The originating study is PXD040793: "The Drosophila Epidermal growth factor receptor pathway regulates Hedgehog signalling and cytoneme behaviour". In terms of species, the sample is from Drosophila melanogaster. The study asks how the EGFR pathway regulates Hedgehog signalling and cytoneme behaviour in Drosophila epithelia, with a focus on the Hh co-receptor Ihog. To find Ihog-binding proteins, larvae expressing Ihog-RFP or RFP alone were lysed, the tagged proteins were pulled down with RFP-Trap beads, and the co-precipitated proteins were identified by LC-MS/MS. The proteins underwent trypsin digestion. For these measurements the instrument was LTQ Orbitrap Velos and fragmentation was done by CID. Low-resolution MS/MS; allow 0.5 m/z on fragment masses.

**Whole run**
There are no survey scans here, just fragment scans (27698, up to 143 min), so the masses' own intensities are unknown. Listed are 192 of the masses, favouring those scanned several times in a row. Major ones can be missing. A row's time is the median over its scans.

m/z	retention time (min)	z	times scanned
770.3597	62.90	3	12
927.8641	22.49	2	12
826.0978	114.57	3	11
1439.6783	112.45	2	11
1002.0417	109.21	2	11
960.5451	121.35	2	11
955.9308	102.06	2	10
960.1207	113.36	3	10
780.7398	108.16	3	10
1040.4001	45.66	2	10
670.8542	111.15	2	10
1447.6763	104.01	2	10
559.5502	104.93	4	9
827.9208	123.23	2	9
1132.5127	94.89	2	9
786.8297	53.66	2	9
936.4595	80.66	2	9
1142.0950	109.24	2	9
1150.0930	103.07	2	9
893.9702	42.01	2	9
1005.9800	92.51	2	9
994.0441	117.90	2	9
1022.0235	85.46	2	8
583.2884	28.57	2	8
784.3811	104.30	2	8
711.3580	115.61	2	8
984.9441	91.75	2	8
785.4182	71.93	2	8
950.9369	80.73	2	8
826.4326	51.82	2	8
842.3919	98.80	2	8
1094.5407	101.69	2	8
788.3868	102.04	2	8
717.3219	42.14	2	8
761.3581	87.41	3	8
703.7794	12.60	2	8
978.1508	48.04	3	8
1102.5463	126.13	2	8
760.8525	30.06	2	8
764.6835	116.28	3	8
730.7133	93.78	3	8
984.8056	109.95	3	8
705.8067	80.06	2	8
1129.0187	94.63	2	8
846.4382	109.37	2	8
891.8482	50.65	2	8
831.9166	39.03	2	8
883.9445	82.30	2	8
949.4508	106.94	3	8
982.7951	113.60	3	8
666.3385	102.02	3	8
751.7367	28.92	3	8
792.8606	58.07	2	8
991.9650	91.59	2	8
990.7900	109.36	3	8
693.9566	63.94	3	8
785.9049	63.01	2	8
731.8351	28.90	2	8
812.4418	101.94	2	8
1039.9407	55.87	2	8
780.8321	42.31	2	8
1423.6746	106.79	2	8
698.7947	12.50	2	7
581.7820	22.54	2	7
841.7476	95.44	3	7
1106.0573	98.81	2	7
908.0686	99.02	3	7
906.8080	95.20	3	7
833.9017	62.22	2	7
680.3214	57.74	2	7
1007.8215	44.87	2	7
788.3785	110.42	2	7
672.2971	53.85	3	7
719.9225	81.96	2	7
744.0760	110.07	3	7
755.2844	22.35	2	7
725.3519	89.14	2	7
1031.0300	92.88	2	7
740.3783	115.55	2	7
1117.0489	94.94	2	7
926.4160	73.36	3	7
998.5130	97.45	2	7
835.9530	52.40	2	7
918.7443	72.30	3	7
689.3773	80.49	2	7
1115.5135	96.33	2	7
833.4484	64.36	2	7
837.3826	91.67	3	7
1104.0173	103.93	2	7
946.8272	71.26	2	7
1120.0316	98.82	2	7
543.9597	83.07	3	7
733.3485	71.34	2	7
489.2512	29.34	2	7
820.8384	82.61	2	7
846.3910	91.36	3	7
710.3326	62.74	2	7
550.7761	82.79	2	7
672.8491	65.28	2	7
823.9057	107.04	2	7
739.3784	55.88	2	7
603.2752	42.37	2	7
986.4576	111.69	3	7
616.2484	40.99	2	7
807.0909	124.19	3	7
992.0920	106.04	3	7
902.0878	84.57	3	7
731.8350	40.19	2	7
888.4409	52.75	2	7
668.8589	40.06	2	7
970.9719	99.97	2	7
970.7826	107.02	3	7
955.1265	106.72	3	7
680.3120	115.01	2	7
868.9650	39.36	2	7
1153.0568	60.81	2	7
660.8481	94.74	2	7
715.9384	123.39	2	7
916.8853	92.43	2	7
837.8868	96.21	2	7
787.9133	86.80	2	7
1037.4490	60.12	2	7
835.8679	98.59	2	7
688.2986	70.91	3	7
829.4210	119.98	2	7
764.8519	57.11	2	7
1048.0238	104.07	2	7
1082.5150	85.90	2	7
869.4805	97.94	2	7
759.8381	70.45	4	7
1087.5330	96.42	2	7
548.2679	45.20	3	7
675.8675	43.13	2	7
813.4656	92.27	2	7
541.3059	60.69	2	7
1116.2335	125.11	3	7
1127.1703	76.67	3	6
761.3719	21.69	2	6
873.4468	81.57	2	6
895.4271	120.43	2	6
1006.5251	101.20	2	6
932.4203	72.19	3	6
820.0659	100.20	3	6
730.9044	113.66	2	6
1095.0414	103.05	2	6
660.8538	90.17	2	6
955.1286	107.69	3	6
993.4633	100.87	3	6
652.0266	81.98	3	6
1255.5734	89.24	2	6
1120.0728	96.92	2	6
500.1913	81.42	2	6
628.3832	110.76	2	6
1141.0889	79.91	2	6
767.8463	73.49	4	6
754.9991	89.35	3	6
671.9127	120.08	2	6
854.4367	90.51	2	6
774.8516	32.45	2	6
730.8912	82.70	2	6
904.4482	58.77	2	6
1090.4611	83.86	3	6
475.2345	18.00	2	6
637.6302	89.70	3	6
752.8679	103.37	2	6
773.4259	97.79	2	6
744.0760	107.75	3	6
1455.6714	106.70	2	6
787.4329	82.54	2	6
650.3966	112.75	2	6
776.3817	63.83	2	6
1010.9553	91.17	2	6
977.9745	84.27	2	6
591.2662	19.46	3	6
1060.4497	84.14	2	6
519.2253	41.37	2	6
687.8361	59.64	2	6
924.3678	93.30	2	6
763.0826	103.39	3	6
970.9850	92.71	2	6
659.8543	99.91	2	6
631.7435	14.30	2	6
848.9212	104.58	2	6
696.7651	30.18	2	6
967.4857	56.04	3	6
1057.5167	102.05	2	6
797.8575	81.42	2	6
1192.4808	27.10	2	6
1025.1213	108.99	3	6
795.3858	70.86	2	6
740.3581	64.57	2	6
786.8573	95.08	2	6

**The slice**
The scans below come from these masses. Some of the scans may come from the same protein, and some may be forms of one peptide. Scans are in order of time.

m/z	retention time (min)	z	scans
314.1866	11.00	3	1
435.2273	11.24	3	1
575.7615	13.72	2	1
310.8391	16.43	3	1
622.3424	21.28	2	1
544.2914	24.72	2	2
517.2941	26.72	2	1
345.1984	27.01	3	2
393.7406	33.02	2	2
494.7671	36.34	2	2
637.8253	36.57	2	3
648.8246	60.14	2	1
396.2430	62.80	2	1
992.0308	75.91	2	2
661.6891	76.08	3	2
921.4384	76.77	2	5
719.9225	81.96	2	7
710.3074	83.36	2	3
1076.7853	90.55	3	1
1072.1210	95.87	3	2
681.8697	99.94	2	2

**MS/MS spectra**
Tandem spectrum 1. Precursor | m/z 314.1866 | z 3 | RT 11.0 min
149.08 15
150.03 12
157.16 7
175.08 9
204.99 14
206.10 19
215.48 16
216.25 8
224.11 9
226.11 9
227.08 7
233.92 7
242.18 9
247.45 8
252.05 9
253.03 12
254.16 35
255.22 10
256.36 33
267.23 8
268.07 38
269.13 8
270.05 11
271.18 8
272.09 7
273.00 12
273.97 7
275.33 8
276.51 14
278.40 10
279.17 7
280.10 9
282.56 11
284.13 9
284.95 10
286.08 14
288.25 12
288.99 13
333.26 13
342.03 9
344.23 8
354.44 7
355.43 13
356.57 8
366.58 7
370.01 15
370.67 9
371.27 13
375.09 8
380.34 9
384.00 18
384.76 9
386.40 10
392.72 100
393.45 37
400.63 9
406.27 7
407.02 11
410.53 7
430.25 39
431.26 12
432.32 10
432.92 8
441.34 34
Annotated peaks:
- 175.08: y1
- 254.16: b2
- 256.36: b4++ or b7+++
- 333.26: y3 or b6++
- 344.23: y6++
- 384.00: b7++ or y7-H2O++
- 392.72: y7++
- 430.25: y4
- 431.26: y4 iso1
Candidate peptides:
  RPTRPGTR - 99%
Source protein: Eukaryotic translation initiation factor 5B (eIF5B, Q9NJH7)

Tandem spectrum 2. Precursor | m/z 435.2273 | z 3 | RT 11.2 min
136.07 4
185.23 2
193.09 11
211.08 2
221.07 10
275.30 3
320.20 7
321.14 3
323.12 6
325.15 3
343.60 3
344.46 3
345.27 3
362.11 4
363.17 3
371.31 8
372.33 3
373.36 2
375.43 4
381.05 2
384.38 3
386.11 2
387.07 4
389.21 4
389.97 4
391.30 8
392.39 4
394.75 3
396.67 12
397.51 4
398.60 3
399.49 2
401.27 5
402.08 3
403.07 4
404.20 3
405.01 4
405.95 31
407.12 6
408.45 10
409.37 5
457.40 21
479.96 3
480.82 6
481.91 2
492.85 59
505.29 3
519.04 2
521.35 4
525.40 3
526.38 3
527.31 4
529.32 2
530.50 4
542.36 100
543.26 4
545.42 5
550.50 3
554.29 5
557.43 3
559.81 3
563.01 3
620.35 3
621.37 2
Annotated peaks:
- 136.07: imm Y
- 193.09: a2
- 221.07: b2
- 320.20: b3
- 391.30: b4
- 457.40: y9++
- 492.85: y10++
- 526.38: y5
- 542.36: y11++
Candidate peptides:
  GYVAGDSKANPPK - 98%
Source protein: Elongation factor 1-alpha 1 (eEF1alpha1, P08736)

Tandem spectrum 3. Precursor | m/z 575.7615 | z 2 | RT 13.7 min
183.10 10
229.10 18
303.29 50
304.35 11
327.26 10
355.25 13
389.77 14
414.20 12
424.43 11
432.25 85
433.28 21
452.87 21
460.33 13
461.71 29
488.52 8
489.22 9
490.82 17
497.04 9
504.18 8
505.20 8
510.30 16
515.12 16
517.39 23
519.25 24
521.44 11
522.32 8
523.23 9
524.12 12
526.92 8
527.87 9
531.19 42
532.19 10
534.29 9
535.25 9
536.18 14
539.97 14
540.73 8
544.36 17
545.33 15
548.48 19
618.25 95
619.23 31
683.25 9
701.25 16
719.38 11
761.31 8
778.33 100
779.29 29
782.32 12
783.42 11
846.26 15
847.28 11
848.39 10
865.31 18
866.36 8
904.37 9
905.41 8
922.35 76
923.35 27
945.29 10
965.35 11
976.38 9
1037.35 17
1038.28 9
Annotated peaks:
- 229.10: b2
- 303.29: y2
- 389.77: y6++
- 414.20: y3-H2O
- 432.25: y3
- 461.71: y8++
- 505.20: a5
- 515.12: b5-H2O
- 519.25: y9++
- 531.19: y4
- 532.19: y4 iso1
- 618.25: y5
- 619.23: y5 iso1
- 701.25: b7-H2O
- 719.38: b7
- 761.31: y6-NH3
- 778.33: y6
- 779.29: y6 iso1
- 865.31: y7
- 866.36: y7 iso1
- 904.37: y8-H2O
- 922.35: y8
- 923.35: y8 iso1
- 976.38: b9
- 1037.35: y9
- 1038.28: y9 iso1
Candidate peptides:
  LDGSC(+57.02)SVEQR - 99%
Source protein: Transcriptional regulator ATRX homolog (XNP, Q9GQN5)

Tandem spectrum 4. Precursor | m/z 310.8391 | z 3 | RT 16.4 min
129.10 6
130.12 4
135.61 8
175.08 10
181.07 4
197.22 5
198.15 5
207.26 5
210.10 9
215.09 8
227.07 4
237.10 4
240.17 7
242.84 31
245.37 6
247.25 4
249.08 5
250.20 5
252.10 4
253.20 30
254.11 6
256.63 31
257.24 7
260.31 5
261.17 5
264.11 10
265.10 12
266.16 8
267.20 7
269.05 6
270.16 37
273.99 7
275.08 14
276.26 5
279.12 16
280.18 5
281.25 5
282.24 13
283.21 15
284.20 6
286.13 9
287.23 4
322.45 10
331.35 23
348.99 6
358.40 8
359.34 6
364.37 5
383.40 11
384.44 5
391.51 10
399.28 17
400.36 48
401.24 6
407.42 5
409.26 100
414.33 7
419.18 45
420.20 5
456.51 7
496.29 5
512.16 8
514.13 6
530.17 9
Annotated peaks:
- 135.61: b2++
- 175.08: y1
- 210.10: y3++
- 253.20: b2-NH3
- 256.63: b4++
- 270.16: b2
- 275.08: y4++
- 286.13: y2-H2O
- 331.35: y5++
- 383.40: b3
- 409.26: y6++
- 419.18: y3
- 420.20: y3 iso1
Candidate peptides:
  IRLEDER - 98%
Source protein: Eukaryotic translation initiation factor 5B (eIF5B, Q9NJH7)

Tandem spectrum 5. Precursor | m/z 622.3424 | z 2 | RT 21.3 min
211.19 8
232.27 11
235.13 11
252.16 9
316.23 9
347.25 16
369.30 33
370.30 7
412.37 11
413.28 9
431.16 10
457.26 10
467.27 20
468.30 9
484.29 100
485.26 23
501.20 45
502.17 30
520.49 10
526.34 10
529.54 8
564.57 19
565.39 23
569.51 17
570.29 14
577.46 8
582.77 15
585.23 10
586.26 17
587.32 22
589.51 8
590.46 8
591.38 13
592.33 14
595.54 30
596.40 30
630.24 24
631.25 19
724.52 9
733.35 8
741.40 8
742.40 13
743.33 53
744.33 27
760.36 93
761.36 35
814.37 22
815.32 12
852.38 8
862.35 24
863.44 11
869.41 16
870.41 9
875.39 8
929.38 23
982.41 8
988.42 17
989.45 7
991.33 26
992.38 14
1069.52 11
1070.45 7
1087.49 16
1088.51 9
Annotated peaks:
- 316.23: y5++
- 369.30: b3
- 370.30: b3 iso1
- 467.27: b4-NH3
- 484.29: b4
- 485.26: b4 iso1
- 741.40: b6
- 742.40: y6-H2O
- 743.33: y6-NH3
- 744.33: y6-NH3 iso1
- 760.36: y6
- 761.36: y6 iso1
- 852.38: b7-NH3
- 869.41: b7
- 870.41: b7 iso1
- 875.39: y7
- 982.41: b8
- 988.42: y8
- 989.45: y8 iso1
- 1069.52: b9
- 1087.49: y9
- 1088.51: y9 iso1
Candidate peptides:
  RVIDEQQISR - 99%
Source protein: Transcriptional regulator ATRX homolog (XNP, Q9GQN5)

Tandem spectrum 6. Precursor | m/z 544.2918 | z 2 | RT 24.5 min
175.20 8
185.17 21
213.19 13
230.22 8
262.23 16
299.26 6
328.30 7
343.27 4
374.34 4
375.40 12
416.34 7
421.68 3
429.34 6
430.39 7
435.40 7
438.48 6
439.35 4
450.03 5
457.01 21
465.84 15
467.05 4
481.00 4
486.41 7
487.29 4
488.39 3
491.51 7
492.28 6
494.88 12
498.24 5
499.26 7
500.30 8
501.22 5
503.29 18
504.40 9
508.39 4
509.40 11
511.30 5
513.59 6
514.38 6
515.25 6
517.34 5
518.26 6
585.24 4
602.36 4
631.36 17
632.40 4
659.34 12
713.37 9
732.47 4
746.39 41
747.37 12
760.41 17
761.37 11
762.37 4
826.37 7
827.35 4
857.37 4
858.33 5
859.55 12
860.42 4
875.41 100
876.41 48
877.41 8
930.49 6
Against scan 5, the neutral mass is about 156.10 Da lighter. Recurring here: scan 5's y6 and y7. Moved by the same mass: that scan's b3 to 213.19 (b2 here), b4 to 328.30 (b3 here), b6 to 585.24 (b5 here), b7 to 713.37 (b6 here), b8 to 826.37 (b7 here).
Annotated peaks:
- 175.20: y1
- 185.17: a2
- 213.19: b2
- 262.23: y2
- 328.30: b3
- 375.40: y3
- 494.88: y8++
- 503.29: y4
- 585.24: b5
- 631.36: y5
- 632.40: y5 iso1
- 713.37: b6
- 760.41: y6
- 761.37: y6 iso1
- 826.37: b7
- 827.35: b7 iso1
- 857.37: y7-H2O
- 875.41: y7
- 876.41: y7 iso1
Candidate peptides:
  VIDEQQISR - 99%
Source protein: Transcriptional regulator ATRX homolog (XNP, Q9GQN5)

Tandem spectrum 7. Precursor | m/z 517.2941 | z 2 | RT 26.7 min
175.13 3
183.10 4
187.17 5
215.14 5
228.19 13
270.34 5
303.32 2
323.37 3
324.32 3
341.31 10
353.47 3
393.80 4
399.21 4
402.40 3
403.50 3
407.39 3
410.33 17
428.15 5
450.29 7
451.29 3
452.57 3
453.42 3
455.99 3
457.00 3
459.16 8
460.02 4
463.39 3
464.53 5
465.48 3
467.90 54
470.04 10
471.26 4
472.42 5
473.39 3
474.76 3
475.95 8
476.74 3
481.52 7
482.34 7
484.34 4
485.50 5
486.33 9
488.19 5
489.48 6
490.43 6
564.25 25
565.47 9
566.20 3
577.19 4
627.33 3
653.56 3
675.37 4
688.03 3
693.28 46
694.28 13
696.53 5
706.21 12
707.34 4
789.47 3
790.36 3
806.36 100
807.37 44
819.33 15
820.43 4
Annotated peaks:
- 175.13: y1
- 228.19: b2
- 341.31: b3
- 450.29: y3
- 467.90: y7++
- 470.04: b4
- 564.25: y4
- 566.20: b5-H2O
- 675.37: y5-H2O
- 693.28: y5
- 694.28: y5 iso1
- 806.36: y6
- 807.37: y6 iso1
Candidate peptides:
  VKIENFQR - 99%
Source protein: Catalase (Cat, P17336)

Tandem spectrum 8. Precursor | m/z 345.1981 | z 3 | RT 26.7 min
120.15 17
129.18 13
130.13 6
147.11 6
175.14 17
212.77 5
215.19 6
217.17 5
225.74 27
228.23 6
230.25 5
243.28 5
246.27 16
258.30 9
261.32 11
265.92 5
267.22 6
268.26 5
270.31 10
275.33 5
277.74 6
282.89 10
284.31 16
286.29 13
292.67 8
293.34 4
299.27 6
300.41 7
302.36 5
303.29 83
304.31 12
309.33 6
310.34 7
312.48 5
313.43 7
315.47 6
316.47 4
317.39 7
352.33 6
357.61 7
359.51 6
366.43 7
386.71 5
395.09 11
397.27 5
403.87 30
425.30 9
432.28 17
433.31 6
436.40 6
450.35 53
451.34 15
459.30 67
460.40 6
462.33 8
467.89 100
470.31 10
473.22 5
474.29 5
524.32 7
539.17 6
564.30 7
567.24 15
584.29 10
The same neutral mass as scan 7, in a different charge state and at about the same time. The peaks in common include scan 7's b2, b4, y1, y3, y4 and y7++.
Annotated peaks:
- 120.15: imm F
- 175.14: y1
- 225.74: y3++
- 228.23: b2
- 282.89: y4++
- 292.67: b5++
- 303.29: y2
- 403.87: y6++
- 432.28: y3-H2O
- 450.35: y3
- 451.34: y3 iso1
- 467.89: y7++
- 470.31: b4
- 564.30: y4
- 584.29: b5
Candidate peptides:
  VKIENFQR - 99%
Source protein: Catalase (Cat, P17336)

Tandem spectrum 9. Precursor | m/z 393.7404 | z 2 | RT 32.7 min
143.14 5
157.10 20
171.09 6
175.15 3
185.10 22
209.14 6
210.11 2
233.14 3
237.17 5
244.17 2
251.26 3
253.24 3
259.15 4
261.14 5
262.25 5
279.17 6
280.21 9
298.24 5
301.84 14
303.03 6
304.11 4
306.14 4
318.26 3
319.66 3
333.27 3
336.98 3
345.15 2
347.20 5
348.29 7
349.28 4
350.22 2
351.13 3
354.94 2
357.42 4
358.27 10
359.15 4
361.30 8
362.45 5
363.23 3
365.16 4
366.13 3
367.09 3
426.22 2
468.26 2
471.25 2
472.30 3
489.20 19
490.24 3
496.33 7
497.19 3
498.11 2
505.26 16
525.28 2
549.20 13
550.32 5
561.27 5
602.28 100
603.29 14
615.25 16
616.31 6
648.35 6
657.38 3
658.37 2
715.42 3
Annotated peaks:
- 157.10: a2
- 185.10: b2
- 280.21: b3-H2O
- 298.24: b3
- 301.84: y5++
- 358.27: y6++
- 361.30: y3
- 426.22: b4
- 471.25: y4-H2O
- 489.20: y4
- 490.24: y4 iso1
- 525.28: b5
- 602.28: y5
- 603.29: y5 iso1
- 715.42: y6
Candidate peptides:
  ALLQVDK - 99%
Source protein: Transcriptional regulator ATRX homolog (XNP, Q9GQN5)

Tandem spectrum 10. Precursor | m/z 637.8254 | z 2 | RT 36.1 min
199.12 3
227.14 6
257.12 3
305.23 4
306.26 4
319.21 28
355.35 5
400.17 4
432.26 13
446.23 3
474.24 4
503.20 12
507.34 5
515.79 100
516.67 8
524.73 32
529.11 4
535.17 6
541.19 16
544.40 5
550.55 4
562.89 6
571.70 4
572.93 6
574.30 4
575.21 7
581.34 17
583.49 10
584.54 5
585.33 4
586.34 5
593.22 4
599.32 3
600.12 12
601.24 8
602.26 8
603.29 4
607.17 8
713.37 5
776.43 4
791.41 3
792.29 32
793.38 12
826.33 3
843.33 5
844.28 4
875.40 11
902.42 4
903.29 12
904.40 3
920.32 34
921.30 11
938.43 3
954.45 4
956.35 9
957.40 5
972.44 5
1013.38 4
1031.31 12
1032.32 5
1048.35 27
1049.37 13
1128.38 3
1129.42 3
Annotated peaks:
- 199.12: a2
- 227.14: b2
- 319.21: y3
- 432.26: y4
- 503.20: y5
- 515.79: y9-H2O++
- 524.73: y9++
- 581.34: y10++
- 792.29: y7
- 793.38: y7 iso1
- 826.33: b7-NH3
- 843.33: b7
- 902.42: y8-H2O
- 903.29: y8-NH3
- 904.40: y8-NH3 iso1
- 920.32: y8
- 921.30: y8 iso1
- 938.43: b8-H2O
- 956.35: b8
- 957.40: b8 iso1
- 1013.38: b9
- 1031.31: y9-NH3
- 1032.32: y9-NH3 iso1
- 1048.35: y9
- 1049.37: y9 iso1
- 1128.38: b10
Candidate peptides:
  LLQQC(+57.02)EAIGDK - 99%
Source protein: Transcriptional regulator ATRX homolog (XNP, Q9GQN5)

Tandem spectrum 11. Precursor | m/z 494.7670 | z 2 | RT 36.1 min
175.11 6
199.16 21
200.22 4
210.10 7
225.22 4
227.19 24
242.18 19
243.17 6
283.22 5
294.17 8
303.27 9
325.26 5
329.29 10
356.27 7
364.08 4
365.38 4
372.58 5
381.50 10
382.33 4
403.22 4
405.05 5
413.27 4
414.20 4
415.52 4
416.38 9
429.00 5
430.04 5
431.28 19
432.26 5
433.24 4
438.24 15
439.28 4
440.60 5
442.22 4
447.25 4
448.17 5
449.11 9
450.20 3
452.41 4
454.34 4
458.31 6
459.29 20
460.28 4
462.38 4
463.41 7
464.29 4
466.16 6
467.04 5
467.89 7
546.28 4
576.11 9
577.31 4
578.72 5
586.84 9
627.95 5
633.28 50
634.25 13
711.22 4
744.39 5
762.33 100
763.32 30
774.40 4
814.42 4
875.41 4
Annotated peaks:
- 175.11: y1
- 199.16: a2
- 227.19: b2
- 303.27: y2
- 356.27: b3
- 413.27: b4
- 416.38: y3
- 438.24: y7++
- 633.28: y5
- 634.25: y5 iso1
- 744.39: y6-H2O
- 762.33: y6
- 763.32: y6 iso1
- 814.42: b7
- 875.41: y7
Candidate peptides:
  LLEGC(+57.02)IQR - 99%
Source protein: Transcriptional regulator ATRX homolog (XNP, Q9GQN5)

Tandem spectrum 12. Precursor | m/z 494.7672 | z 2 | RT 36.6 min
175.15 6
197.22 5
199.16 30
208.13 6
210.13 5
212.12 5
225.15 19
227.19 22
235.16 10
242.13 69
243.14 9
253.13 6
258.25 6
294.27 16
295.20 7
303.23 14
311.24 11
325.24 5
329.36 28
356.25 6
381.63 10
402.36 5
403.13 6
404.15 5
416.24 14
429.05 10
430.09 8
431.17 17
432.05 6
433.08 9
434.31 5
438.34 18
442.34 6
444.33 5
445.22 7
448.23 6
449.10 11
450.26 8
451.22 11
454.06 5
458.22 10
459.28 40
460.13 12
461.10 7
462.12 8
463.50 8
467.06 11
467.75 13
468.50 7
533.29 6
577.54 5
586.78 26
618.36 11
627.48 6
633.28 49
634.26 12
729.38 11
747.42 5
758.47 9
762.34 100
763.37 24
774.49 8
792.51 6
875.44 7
The same precursor as scan 11. Shared peaks include that scan's b3, y1, y2, y3, y5, y6, y7 and y7++.
Annotated peaks:
- 175.15: y1
- 199.16: a2
- 227.19: b2
- 303.23: y2
- 356.25: b3
- 381.63: y6++
- 416.24: y3
- 438.34: y7++
- 633.28: y5
- 634.26: y5 iso1
- 762.34: y6
- 763.37: y6 iso1
- 875.44: y7
Candidate peptides:
  LLEGC(+57.02)IQR - 99%
Source protein: Transcriptional regulator ATRX homolog (XNP, Q9GQN5)

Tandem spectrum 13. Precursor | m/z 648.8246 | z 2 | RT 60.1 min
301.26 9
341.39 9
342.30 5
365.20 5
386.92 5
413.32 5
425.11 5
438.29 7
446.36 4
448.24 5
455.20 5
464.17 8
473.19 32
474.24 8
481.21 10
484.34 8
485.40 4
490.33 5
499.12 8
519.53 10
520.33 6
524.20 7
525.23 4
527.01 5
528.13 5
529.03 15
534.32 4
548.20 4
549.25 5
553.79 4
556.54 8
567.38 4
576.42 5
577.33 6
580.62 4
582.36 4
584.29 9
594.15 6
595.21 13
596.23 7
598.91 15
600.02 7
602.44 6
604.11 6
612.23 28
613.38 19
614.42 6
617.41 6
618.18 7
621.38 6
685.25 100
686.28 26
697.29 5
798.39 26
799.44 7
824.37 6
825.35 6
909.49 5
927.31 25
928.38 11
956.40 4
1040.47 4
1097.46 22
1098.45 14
Annotated peaks:
- 464.17: y8++
- 473.19: y4
- 474.24: y4 iso1
- 481.21: b5-H2O
- 499.12: b5
- 584.29: a6
- 594.15: b6-H2O
- 595.21: b6-NH3
- 596.23: b6-NH3 iso1
- 612.23: b6
- 685.25: y6
- 686.28: y6 iso1
- 798.39: y7
- 799.44: y7 iso1
- 824.37: b8
- 927.31: y8
- 928.38: y8 iso1
- 1040.47: y9
- 1097.46: y10
- 1098.45: y10 iso1
Candidate peptides:
  AQGLEIPDPNDK - 99%
Source protein: Eukaryotic translation initiation factor 5B (eIF5B, Q9NJH7)

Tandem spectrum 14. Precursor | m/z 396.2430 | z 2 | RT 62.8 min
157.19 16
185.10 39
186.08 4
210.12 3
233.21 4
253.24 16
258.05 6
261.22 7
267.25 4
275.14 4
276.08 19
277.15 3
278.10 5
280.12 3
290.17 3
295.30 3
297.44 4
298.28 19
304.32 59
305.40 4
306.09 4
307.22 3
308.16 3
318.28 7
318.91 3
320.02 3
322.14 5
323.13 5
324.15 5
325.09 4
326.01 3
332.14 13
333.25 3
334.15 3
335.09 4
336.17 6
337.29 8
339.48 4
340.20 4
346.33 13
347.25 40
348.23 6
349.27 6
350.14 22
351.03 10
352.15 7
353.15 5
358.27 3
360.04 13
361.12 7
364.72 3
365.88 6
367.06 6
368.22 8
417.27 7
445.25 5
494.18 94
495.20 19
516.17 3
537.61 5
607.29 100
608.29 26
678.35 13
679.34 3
Annotated peaks:
- 157.19: a2
- 185.10: b2
- 276.08: y2
- 280.12: b3-H2O
- 298.28: b3
- 304.32: y5++
- 347.25: y3
- 445.25: b4
- 494.18: y4
- 495.20: y4 iso1
- 607.29: y5
- 608.29: y5 iso1
- 678.35: y6
- 679.34: y6 iso1
Candidate peptides:
  LAIFATR - 98%
Source protein: Sorbitol dehydrogenase (Sord1, Q960H1)

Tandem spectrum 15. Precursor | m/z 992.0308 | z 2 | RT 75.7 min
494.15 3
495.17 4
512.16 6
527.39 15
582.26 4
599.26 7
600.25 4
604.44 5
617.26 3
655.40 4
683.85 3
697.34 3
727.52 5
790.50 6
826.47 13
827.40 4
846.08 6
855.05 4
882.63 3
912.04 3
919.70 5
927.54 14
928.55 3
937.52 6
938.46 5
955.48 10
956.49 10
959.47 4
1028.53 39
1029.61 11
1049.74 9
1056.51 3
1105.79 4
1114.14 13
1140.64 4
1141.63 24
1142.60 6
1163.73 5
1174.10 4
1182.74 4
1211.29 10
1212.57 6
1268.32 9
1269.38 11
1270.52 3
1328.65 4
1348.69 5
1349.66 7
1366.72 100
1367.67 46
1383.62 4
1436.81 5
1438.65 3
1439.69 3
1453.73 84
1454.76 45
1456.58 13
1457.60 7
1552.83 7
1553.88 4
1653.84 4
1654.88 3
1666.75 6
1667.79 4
Annotated peaks:
- 512.16: b5-H2O
- 527.39: y5
- 599.26: b6-H2O
- 617.26: b6
- 655.40: y7
- 683.85: y15++
- 697.34: b7-NH3
- 727.52: y16++
- 826.47: y9
- 927.54: y10
- 928.55: y10 iso1
- 937.52: b10-H2O
- 955.48: b10
- 1028.53: y11
- 1029.61: y11 iso1
- 1056.51: b11
- 1140.64: b12-NH3
- 1141.63: y12
- 1142.60: y12 iso1
- 1212.57: y13
- 1328.65: b14
- 1348.69: y15-H2O
- 1349.66: y15-NH3
- 1366.72: y15
- 1367.67: y15 iso1
- 1436.81: y16-NH3
- 1438.65: b16-H2O
- 1453.73: y16
- 1454.76: y16 iso1
- 1456.58: b16
- 1457.60: b16 iso1
- 1552.83: y17
- 1553.88: y17 iso1
- 1653.84: y18
- 1654.88: y18 iso1
- 1666.75: b18
- 1667.79: b18 iso1
Candidate peptides:
  NSQTVSPGAITTGNGAPIGIK - 99%
Source protein: Catalase (Cat, P17336)

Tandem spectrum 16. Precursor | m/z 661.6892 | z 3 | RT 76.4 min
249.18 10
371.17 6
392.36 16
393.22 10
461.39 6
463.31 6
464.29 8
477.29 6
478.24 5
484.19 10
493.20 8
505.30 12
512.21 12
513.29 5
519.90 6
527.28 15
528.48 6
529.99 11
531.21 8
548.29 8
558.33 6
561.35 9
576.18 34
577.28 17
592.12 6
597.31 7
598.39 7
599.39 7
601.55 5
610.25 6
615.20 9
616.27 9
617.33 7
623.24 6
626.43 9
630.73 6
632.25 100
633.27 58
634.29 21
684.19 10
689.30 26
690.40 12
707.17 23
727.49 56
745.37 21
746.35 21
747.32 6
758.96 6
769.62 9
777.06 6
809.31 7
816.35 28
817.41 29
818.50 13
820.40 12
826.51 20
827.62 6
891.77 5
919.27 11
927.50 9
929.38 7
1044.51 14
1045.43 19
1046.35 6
The same neutral mass as scan 15, at another charge. Shared peaks include that scan's y5, y9, y10 and y16++.
Annotated peaks:
- 464.29: y10++
- 512.21: b5-H2O
- 513.29: b5-H2O iso1
- 519.90: b11-H2O++
- 527.28: y5
- 528.48: y5 iso1
- 626.43: y14-H2O++
- 684.19: y15++ or b15-H2O++
- 727.49: y16++
- 769.62: y8
- 777.06: y17++
- 809.31: y9-NH3
- 826.51: y9
- 891.77: y19++
- 919.27: b20++
- 927.50: y10
Candidate peptides:
  NSQTVSPGAITTGNGAPIGIK - 99%
Source protein: Catalase (Cat, P17336)

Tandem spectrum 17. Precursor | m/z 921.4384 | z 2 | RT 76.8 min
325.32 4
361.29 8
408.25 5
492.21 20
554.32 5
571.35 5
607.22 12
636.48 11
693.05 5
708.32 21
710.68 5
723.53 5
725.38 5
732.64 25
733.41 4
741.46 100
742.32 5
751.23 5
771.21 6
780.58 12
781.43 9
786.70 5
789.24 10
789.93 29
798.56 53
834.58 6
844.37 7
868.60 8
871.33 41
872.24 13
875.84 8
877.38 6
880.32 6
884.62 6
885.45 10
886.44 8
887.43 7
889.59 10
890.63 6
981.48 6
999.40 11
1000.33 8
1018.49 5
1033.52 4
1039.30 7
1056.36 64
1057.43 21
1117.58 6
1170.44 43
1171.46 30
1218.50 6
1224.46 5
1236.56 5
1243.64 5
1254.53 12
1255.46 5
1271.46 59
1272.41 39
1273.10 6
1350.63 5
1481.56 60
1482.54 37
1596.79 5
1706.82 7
Annotated peaks:
- 492.21: y4
- 554.32: b5-NH3
- 571.35: b5
- 607.22: y5
- 636.48: y11++
- 708.32: y6
- 741.46: y13++
- 789.24: y14-H2O++
- 798.56: y14++
- 871.33: y7
- 872.24: y7 iso1
- 981.48: y8-H2O
- 999.40: y8
- 1000.33: y8 iso1
- 1039.30: y9-NH3
- 1056.36: y9
- 1057.43: y9 iso1
- 1117.58: b10-NH3
- 1170.44: y10
- 1171.46: y10 iso1
- 1218.50: b11-NH3
- 1254.53: y11-NH3
- 1255.46: y11-NH3 iso1
- 1271.46: y11
- 1272.41: y11 iso1
- 1350.63: b12
- 1481.56: y13
- 1482.54: y13 iso1
Candidate peptides:
  FVNPITNGQYTDSTER - 99%
Source protein: Transcriptional regulator ATRX homolog (XNP, Q9GQN5)

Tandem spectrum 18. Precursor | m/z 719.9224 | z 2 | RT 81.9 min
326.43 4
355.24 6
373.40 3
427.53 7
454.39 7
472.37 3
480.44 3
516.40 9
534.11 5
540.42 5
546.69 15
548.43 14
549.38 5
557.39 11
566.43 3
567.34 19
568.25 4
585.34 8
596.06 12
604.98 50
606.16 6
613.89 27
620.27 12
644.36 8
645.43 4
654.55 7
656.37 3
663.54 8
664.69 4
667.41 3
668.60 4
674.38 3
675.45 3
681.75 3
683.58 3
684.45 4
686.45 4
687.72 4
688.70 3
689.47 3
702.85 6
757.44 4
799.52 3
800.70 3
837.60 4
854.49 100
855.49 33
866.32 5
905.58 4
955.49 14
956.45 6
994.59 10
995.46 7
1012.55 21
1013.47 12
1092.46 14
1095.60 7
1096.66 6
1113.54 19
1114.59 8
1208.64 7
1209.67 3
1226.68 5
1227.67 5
Annotated peaks:
- 516.40: y4
- 548.43: y10-H2O++
- 557.39: y10++ or a6
- 567.34: b6-H2O
- 568.25: b6-H2O iso1
- 585.34: b6
- 604.98: y11-H2O++
- 613.89: y11++
- 644.36: y5
- 645.43: y5 iso1
- 663.54: y12++
- 757.44: y6
- 854.49: y7
- 855.49: y7 iso1
- 905.58: b9-H2O
- 955.49: y8
- 956.45: y8 iso1
- 994.59: y9-H2O
- 1012.55: y9
- 1013.47: y9 iso1
- 1095.60: y10-H2O
- 1113.54: y10
- 1114.59: y10 iso1
- 1208.64: y11-H2O
- 1226.68: y11
- 1227.67: y11 iso1
Candidate peptides:
  IVLTGTPLQNNLR - 99%
Source protein: Transcriptional regulator ATRX homolog (XNP, Q9GQN5)

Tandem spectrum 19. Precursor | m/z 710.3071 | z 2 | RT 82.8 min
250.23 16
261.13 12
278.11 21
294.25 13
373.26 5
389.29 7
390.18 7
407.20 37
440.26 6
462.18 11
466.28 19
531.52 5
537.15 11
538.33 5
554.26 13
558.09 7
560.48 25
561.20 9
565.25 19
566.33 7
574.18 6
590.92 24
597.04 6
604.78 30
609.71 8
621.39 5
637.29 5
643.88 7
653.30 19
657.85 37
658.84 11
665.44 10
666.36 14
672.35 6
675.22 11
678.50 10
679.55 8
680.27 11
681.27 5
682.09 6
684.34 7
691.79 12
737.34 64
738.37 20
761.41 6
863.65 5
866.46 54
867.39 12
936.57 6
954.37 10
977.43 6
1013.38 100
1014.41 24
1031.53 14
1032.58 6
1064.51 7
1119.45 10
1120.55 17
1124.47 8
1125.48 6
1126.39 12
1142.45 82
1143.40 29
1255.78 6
Annotated peaks:
- 250.23: a2
- 261.13: b2-NH3
- 278.11: b2
- 294.25: y2
- 389.29: b3-H2O
- 407.20: b3
- 466.28: y4
- 537.15: b4-NH3
- 538.33: b4-NH3 iso1
- 554.26: b4
- 565.25: y5
- 566.33: y5 iso1
- 653.30: y11++
- 666.36: b5-NH3
- 680.27: y6
- 681.27: y6 iso1
- 737.34: y7
- 738.37: y7 iso1
- 866.46: y8
- 867.39: y8 iso1
- 954.37: b8
- 1013.38: y9
- 1014.41: y9 iso1
- 1124.47: y10-H2O
- 1126.39: b10
- 1142.45: y10
- 1143.40: y10 iso1
Candidate peptides:
  NYEFEGDVGDFK - 99%
Source protein: Transcriptional regulator ATRX homolog (XNP, Q9GQN5)

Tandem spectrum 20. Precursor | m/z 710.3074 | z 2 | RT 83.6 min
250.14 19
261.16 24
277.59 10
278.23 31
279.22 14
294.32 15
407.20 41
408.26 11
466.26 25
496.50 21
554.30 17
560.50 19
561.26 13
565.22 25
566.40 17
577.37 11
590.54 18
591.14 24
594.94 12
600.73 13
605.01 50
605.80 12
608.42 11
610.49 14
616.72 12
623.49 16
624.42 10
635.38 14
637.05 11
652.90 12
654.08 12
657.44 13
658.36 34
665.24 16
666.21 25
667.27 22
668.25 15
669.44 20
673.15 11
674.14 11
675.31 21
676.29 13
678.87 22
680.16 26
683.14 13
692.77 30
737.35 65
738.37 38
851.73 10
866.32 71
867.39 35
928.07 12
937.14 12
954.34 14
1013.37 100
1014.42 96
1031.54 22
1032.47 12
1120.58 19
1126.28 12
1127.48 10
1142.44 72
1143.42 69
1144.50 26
The same precursor as scan 19. Shared peaks include scan 19's y2, y4, y5, y6, y7, y8, y9 and y10.
Annotated peaks:
- 250.14: a2
- 261.16: b2-NH3
- 278.23: b2
- 294.32: y2
- 407.20: b3
- 408.26: b3 iso1
- 466.26: y4
- 554.30: b4
- 565.22: y5
- 665.24: b5-H2O
- 666.21: b5-NH3
- 680.16: y6
- 683.14: b5
- 737.35: y7
- 738.37: y7 iso1
- 866.32: y8
- 867.39: y8 iso1
- 954.34: b8
- 1013.37: y9
- 1126.28: b10
- 1127.48: b10 iso1
- 1142.44: y10
Candidate peptides:
  NYEFEGDVGDFK - 99%
Source protein: Transcriptional regulator ATRX homolog (XNP, Q9GQN5)

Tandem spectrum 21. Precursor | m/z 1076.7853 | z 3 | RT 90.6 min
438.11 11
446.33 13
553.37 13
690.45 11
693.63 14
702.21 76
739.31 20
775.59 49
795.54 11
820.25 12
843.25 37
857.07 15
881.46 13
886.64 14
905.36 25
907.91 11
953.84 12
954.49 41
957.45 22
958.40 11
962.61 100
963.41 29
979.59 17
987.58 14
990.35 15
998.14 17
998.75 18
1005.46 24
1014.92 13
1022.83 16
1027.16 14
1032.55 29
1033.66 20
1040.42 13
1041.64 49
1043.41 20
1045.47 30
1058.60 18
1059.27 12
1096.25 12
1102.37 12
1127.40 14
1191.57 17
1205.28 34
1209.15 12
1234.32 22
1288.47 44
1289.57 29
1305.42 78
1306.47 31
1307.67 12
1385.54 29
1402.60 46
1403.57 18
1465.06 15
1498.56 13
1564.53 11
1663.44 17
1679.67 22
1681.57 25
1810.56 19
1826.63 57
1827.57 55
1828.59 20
Annotated peaks:
- 702.21: b14++
- 775.59: y13++
- 820.25: b8
- 843.25: y7
- 857.07: y14++
- 957.45: y8
- 958.40: y8 iso1
- 962.61: y16++ or b18++
- 998.14: y17++
- 1127.40: b21-H2O++
- 1191.57: y10
- 1205.28: y21++
- 1234.32: b12
- 1288.47: b13-NH3 or y11-NH3
- 1305.42: y11 or b13
- 1385.54: y12-NH3 or b14-NH3
- 1402.60: y12
- 1403.57: y12 iso1
- 1498.56: b15-H2O
- 1679.67: b16
- 1826.63: y15 or b17
Candidate peptides:
  DGAM(+15.99)NVTDNQDGAPNYFPNSFNGPQEC(+57.02)PR - 90%
Source protein: Catalase (Cat, P17336)

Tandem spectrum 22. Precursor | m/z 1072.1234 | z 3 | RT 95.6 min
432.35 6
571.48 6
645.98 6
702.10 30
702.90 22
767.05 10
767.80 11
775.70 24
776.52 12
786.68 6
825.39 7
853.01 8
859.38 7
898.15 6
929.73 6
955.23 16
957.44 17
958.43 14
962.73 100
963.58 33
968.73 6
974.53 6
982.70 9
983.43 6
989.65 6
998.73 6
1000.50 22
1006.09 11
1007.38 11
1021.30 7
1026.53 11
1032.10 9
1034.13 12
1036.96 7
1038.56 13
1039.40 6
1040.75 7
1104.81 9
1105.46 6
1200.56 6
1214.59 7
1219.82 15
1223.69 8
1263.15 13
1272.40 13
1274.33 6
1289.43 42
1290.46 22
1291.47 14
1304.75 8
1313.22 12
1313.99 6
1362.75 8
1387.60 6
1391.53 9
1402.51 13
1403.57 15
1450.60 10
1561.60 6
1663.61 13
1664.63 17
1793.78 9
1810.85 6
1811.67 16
Annotated peaks:
- 432.35: y3
- 825.39: y7-H2O
- 962.73: y16++
- 998.73: y17++
- 1105.46: y9
- 1200.56: b12-H2O
- 1214.59: b23++
- 1263.15: y22++ or b24++
- 1272.40: b13-NH3
- 1289.43: b13
- 1290.46: b13 iso1
- 1304.75: y23-H2O++
- 1391.53: b26++
- 1403.57: y12
- 1663.61: b16
Candidate peptides:
  DGAMNVTDNQDGAPNYFPNSFN(+0.98)GPQEC(+57.02)PR picked at isotope +1 - 55%
  DGAMNVTDNQDGAPNYFPNSFNGPQEC(+57.02)PR picked at isotope +2 - 15%
Deamidation and a 13C precursor both add about 1 Da.
Source protein: Catalase (Cat, P17336), if the peptide is right

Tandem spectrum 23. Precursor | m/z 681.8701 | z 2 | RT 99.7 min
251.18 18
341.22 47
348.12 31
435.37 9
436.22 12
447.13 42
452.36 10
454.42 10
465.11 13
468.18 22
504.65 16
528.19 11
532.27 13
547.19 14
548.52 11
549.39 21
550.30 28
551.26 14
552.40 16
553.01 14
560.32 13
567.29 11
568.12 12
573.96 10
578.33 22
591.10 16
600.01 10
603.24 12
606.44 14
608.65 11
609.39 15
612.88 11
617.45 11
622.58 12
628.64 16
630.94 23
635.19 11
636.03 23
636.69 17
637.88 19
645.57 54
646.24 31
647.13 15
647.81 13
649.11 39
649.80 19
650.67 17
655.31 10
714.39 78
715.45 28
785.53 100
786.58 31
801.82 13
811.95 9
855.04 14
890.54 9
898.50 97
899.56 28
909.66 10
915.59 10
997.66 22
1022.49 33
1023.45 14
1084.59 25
Annotated peaks:
- 251.18: a2
- 341.22: y3
- 348.12: b3-H2O
- 447.13: b4-H2O
- 454.42: y4
- 465.11: b4
- 550.30: a5
- 560.32: b5-H2O
- 578.33: b5
- 617.45: y5
- 714.39: y6
- 715.45: y6 iso1
- 785.53: y7
- 786.58: y7 iso1
- 898.50: y8
- 899.56: y8 iso1
- 997.66: y9
- 1022.49: b9
- 1023.45: b9 iso1
- 1084.59: y10
Candidate peptides:
  DYSVLAPYLPPK - 99%
Source protein: Transcriptional regulator ATRX homolog (XNP, Q9GQN5)

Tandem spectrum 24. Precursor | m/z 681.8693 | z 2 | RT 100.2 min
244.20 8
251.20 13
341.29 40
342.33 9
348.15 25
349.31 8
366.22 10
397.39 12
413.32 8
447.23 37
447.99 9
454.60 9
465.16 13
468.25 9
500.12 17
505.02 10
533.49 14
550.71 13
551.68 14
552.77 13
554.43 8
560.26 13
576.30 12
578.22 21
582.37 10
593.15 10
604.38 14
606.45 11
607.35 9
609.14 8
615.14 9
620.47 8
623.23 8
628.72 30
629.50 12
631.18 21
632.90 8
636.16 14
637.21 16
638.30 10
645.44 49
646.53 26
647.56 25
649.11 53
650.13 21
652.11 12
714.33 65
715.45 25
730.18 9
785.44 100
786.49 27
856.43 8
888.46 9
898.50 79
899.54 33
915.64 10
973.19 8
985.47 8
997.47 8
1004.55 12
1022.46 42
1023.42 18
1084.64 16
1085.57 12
Same precursor as scan 23 and at about the same time. Recurring here: scan 23's b5, b9, y3, y6, y7, y8, y9 and y10.
Annotated peaks:
- 244.20: y2
- 341.29: y3
- 348.15: b3-H2O
- 366.22: b3
- 447.23: b4-H2O
- 465.16: b4
- 560.26: b5-H2O
- 578.22: b5
- 631.18: b6-H2O
- 714.33: y6
- 715.45: y6 iso1
- 785.44: y7
- 786.49: y7 iso1
- 898.50: y8
- 899.54: y8 iso1
- 997.47: y9
- 1004.55: b9-H2O
- 1022.46: b9
- 1023.42: b9 iso1
- 1084.64: y10
- 1085.57: y10 iso1
Candidate peptides:
  DYSVLAPYLPPK - 99%
Source protein: Transcriptional regulator ATRX homolog (XNP, Q9GQN5)

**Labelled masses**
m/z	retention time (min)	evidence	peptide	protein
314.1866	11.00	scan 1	RPTRPGTR	eIF5B
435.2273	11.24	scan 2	GYVAGDSKANPPK	eEF1alpha1
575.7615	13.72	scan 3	LDGSC(+57.02)SVEQR	XNP
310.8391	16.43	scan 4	IRLEDER	eIF5B
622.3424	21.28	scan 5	RVIDEQQISR	XNP
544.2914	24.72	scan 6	VIDEQQISR	XNP
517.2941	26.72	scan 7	VKIENFQR	Cat
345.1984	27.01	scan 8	VKIENFQR	Cat
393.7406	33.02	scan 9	ALLQVDK	XNP
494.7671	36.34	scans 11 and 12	LLEGC(+57.02)IQR	XNP
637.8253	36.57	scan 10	LLQQC(+57.02)EAIGDK	XNP
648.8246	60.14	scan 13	AQGLEIPDPNDK	eIF5B
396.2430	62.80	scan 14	LAIFATR	Sord1
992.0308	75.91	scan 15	NSQTVSPGAITTGNGAPIGIK	Cat
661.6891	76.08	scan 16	NSQTVSPGAITTGNGAPIGIK	Cat
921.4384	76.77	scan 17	FVNPITNGQYTDSTER	XNP
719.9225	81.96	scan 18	IVLTGTPLQNNLR	XNP
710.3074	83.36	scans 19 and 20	NYEFEGDVGDFK	XNP
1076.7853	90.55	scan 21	DGAM(+15.99)NVTDNQDGAPNYFPNSFNGPQEC(+57.02)PR	Cat
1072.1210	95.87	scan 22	DGAMNVTDNQDGAPNYFPNSFN(+0.98)GPQEC(+57.02)PR picked at isotope +1 (uncertain)	Cat, if the peptide is right
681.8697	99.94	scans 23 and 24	DYSVLAPYLPPK	XNP

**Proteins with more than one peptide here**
- Scans 1, 4 and 13: 3 peptides of Eukaryotic translation initiation factor 5B (eIF5B, Q9NJH7). These scans cover residues 329-335 and 391-410 of its 1144 residues.
- Scans 3, 5, 6, 9, 10, 11, 12, 17, 18, 19, 20, 23 and 24: 10 peptides of Transcriptional regulator ATRX homolog (XNP, Q9GQN5). These scans cover residues 443-449, 640-652, 676-691, 706-713, 715-726, 906-916, 943-954, 966-975 and 1068-1077 of its 1311 residues.
- Scans 7, 8, 15, 16 and 21: 3 peptides of Catalase (Cat, P17336). These scans cover residues 16-36 and 379-415 of its 506 residues. Scan 22 may belong here too.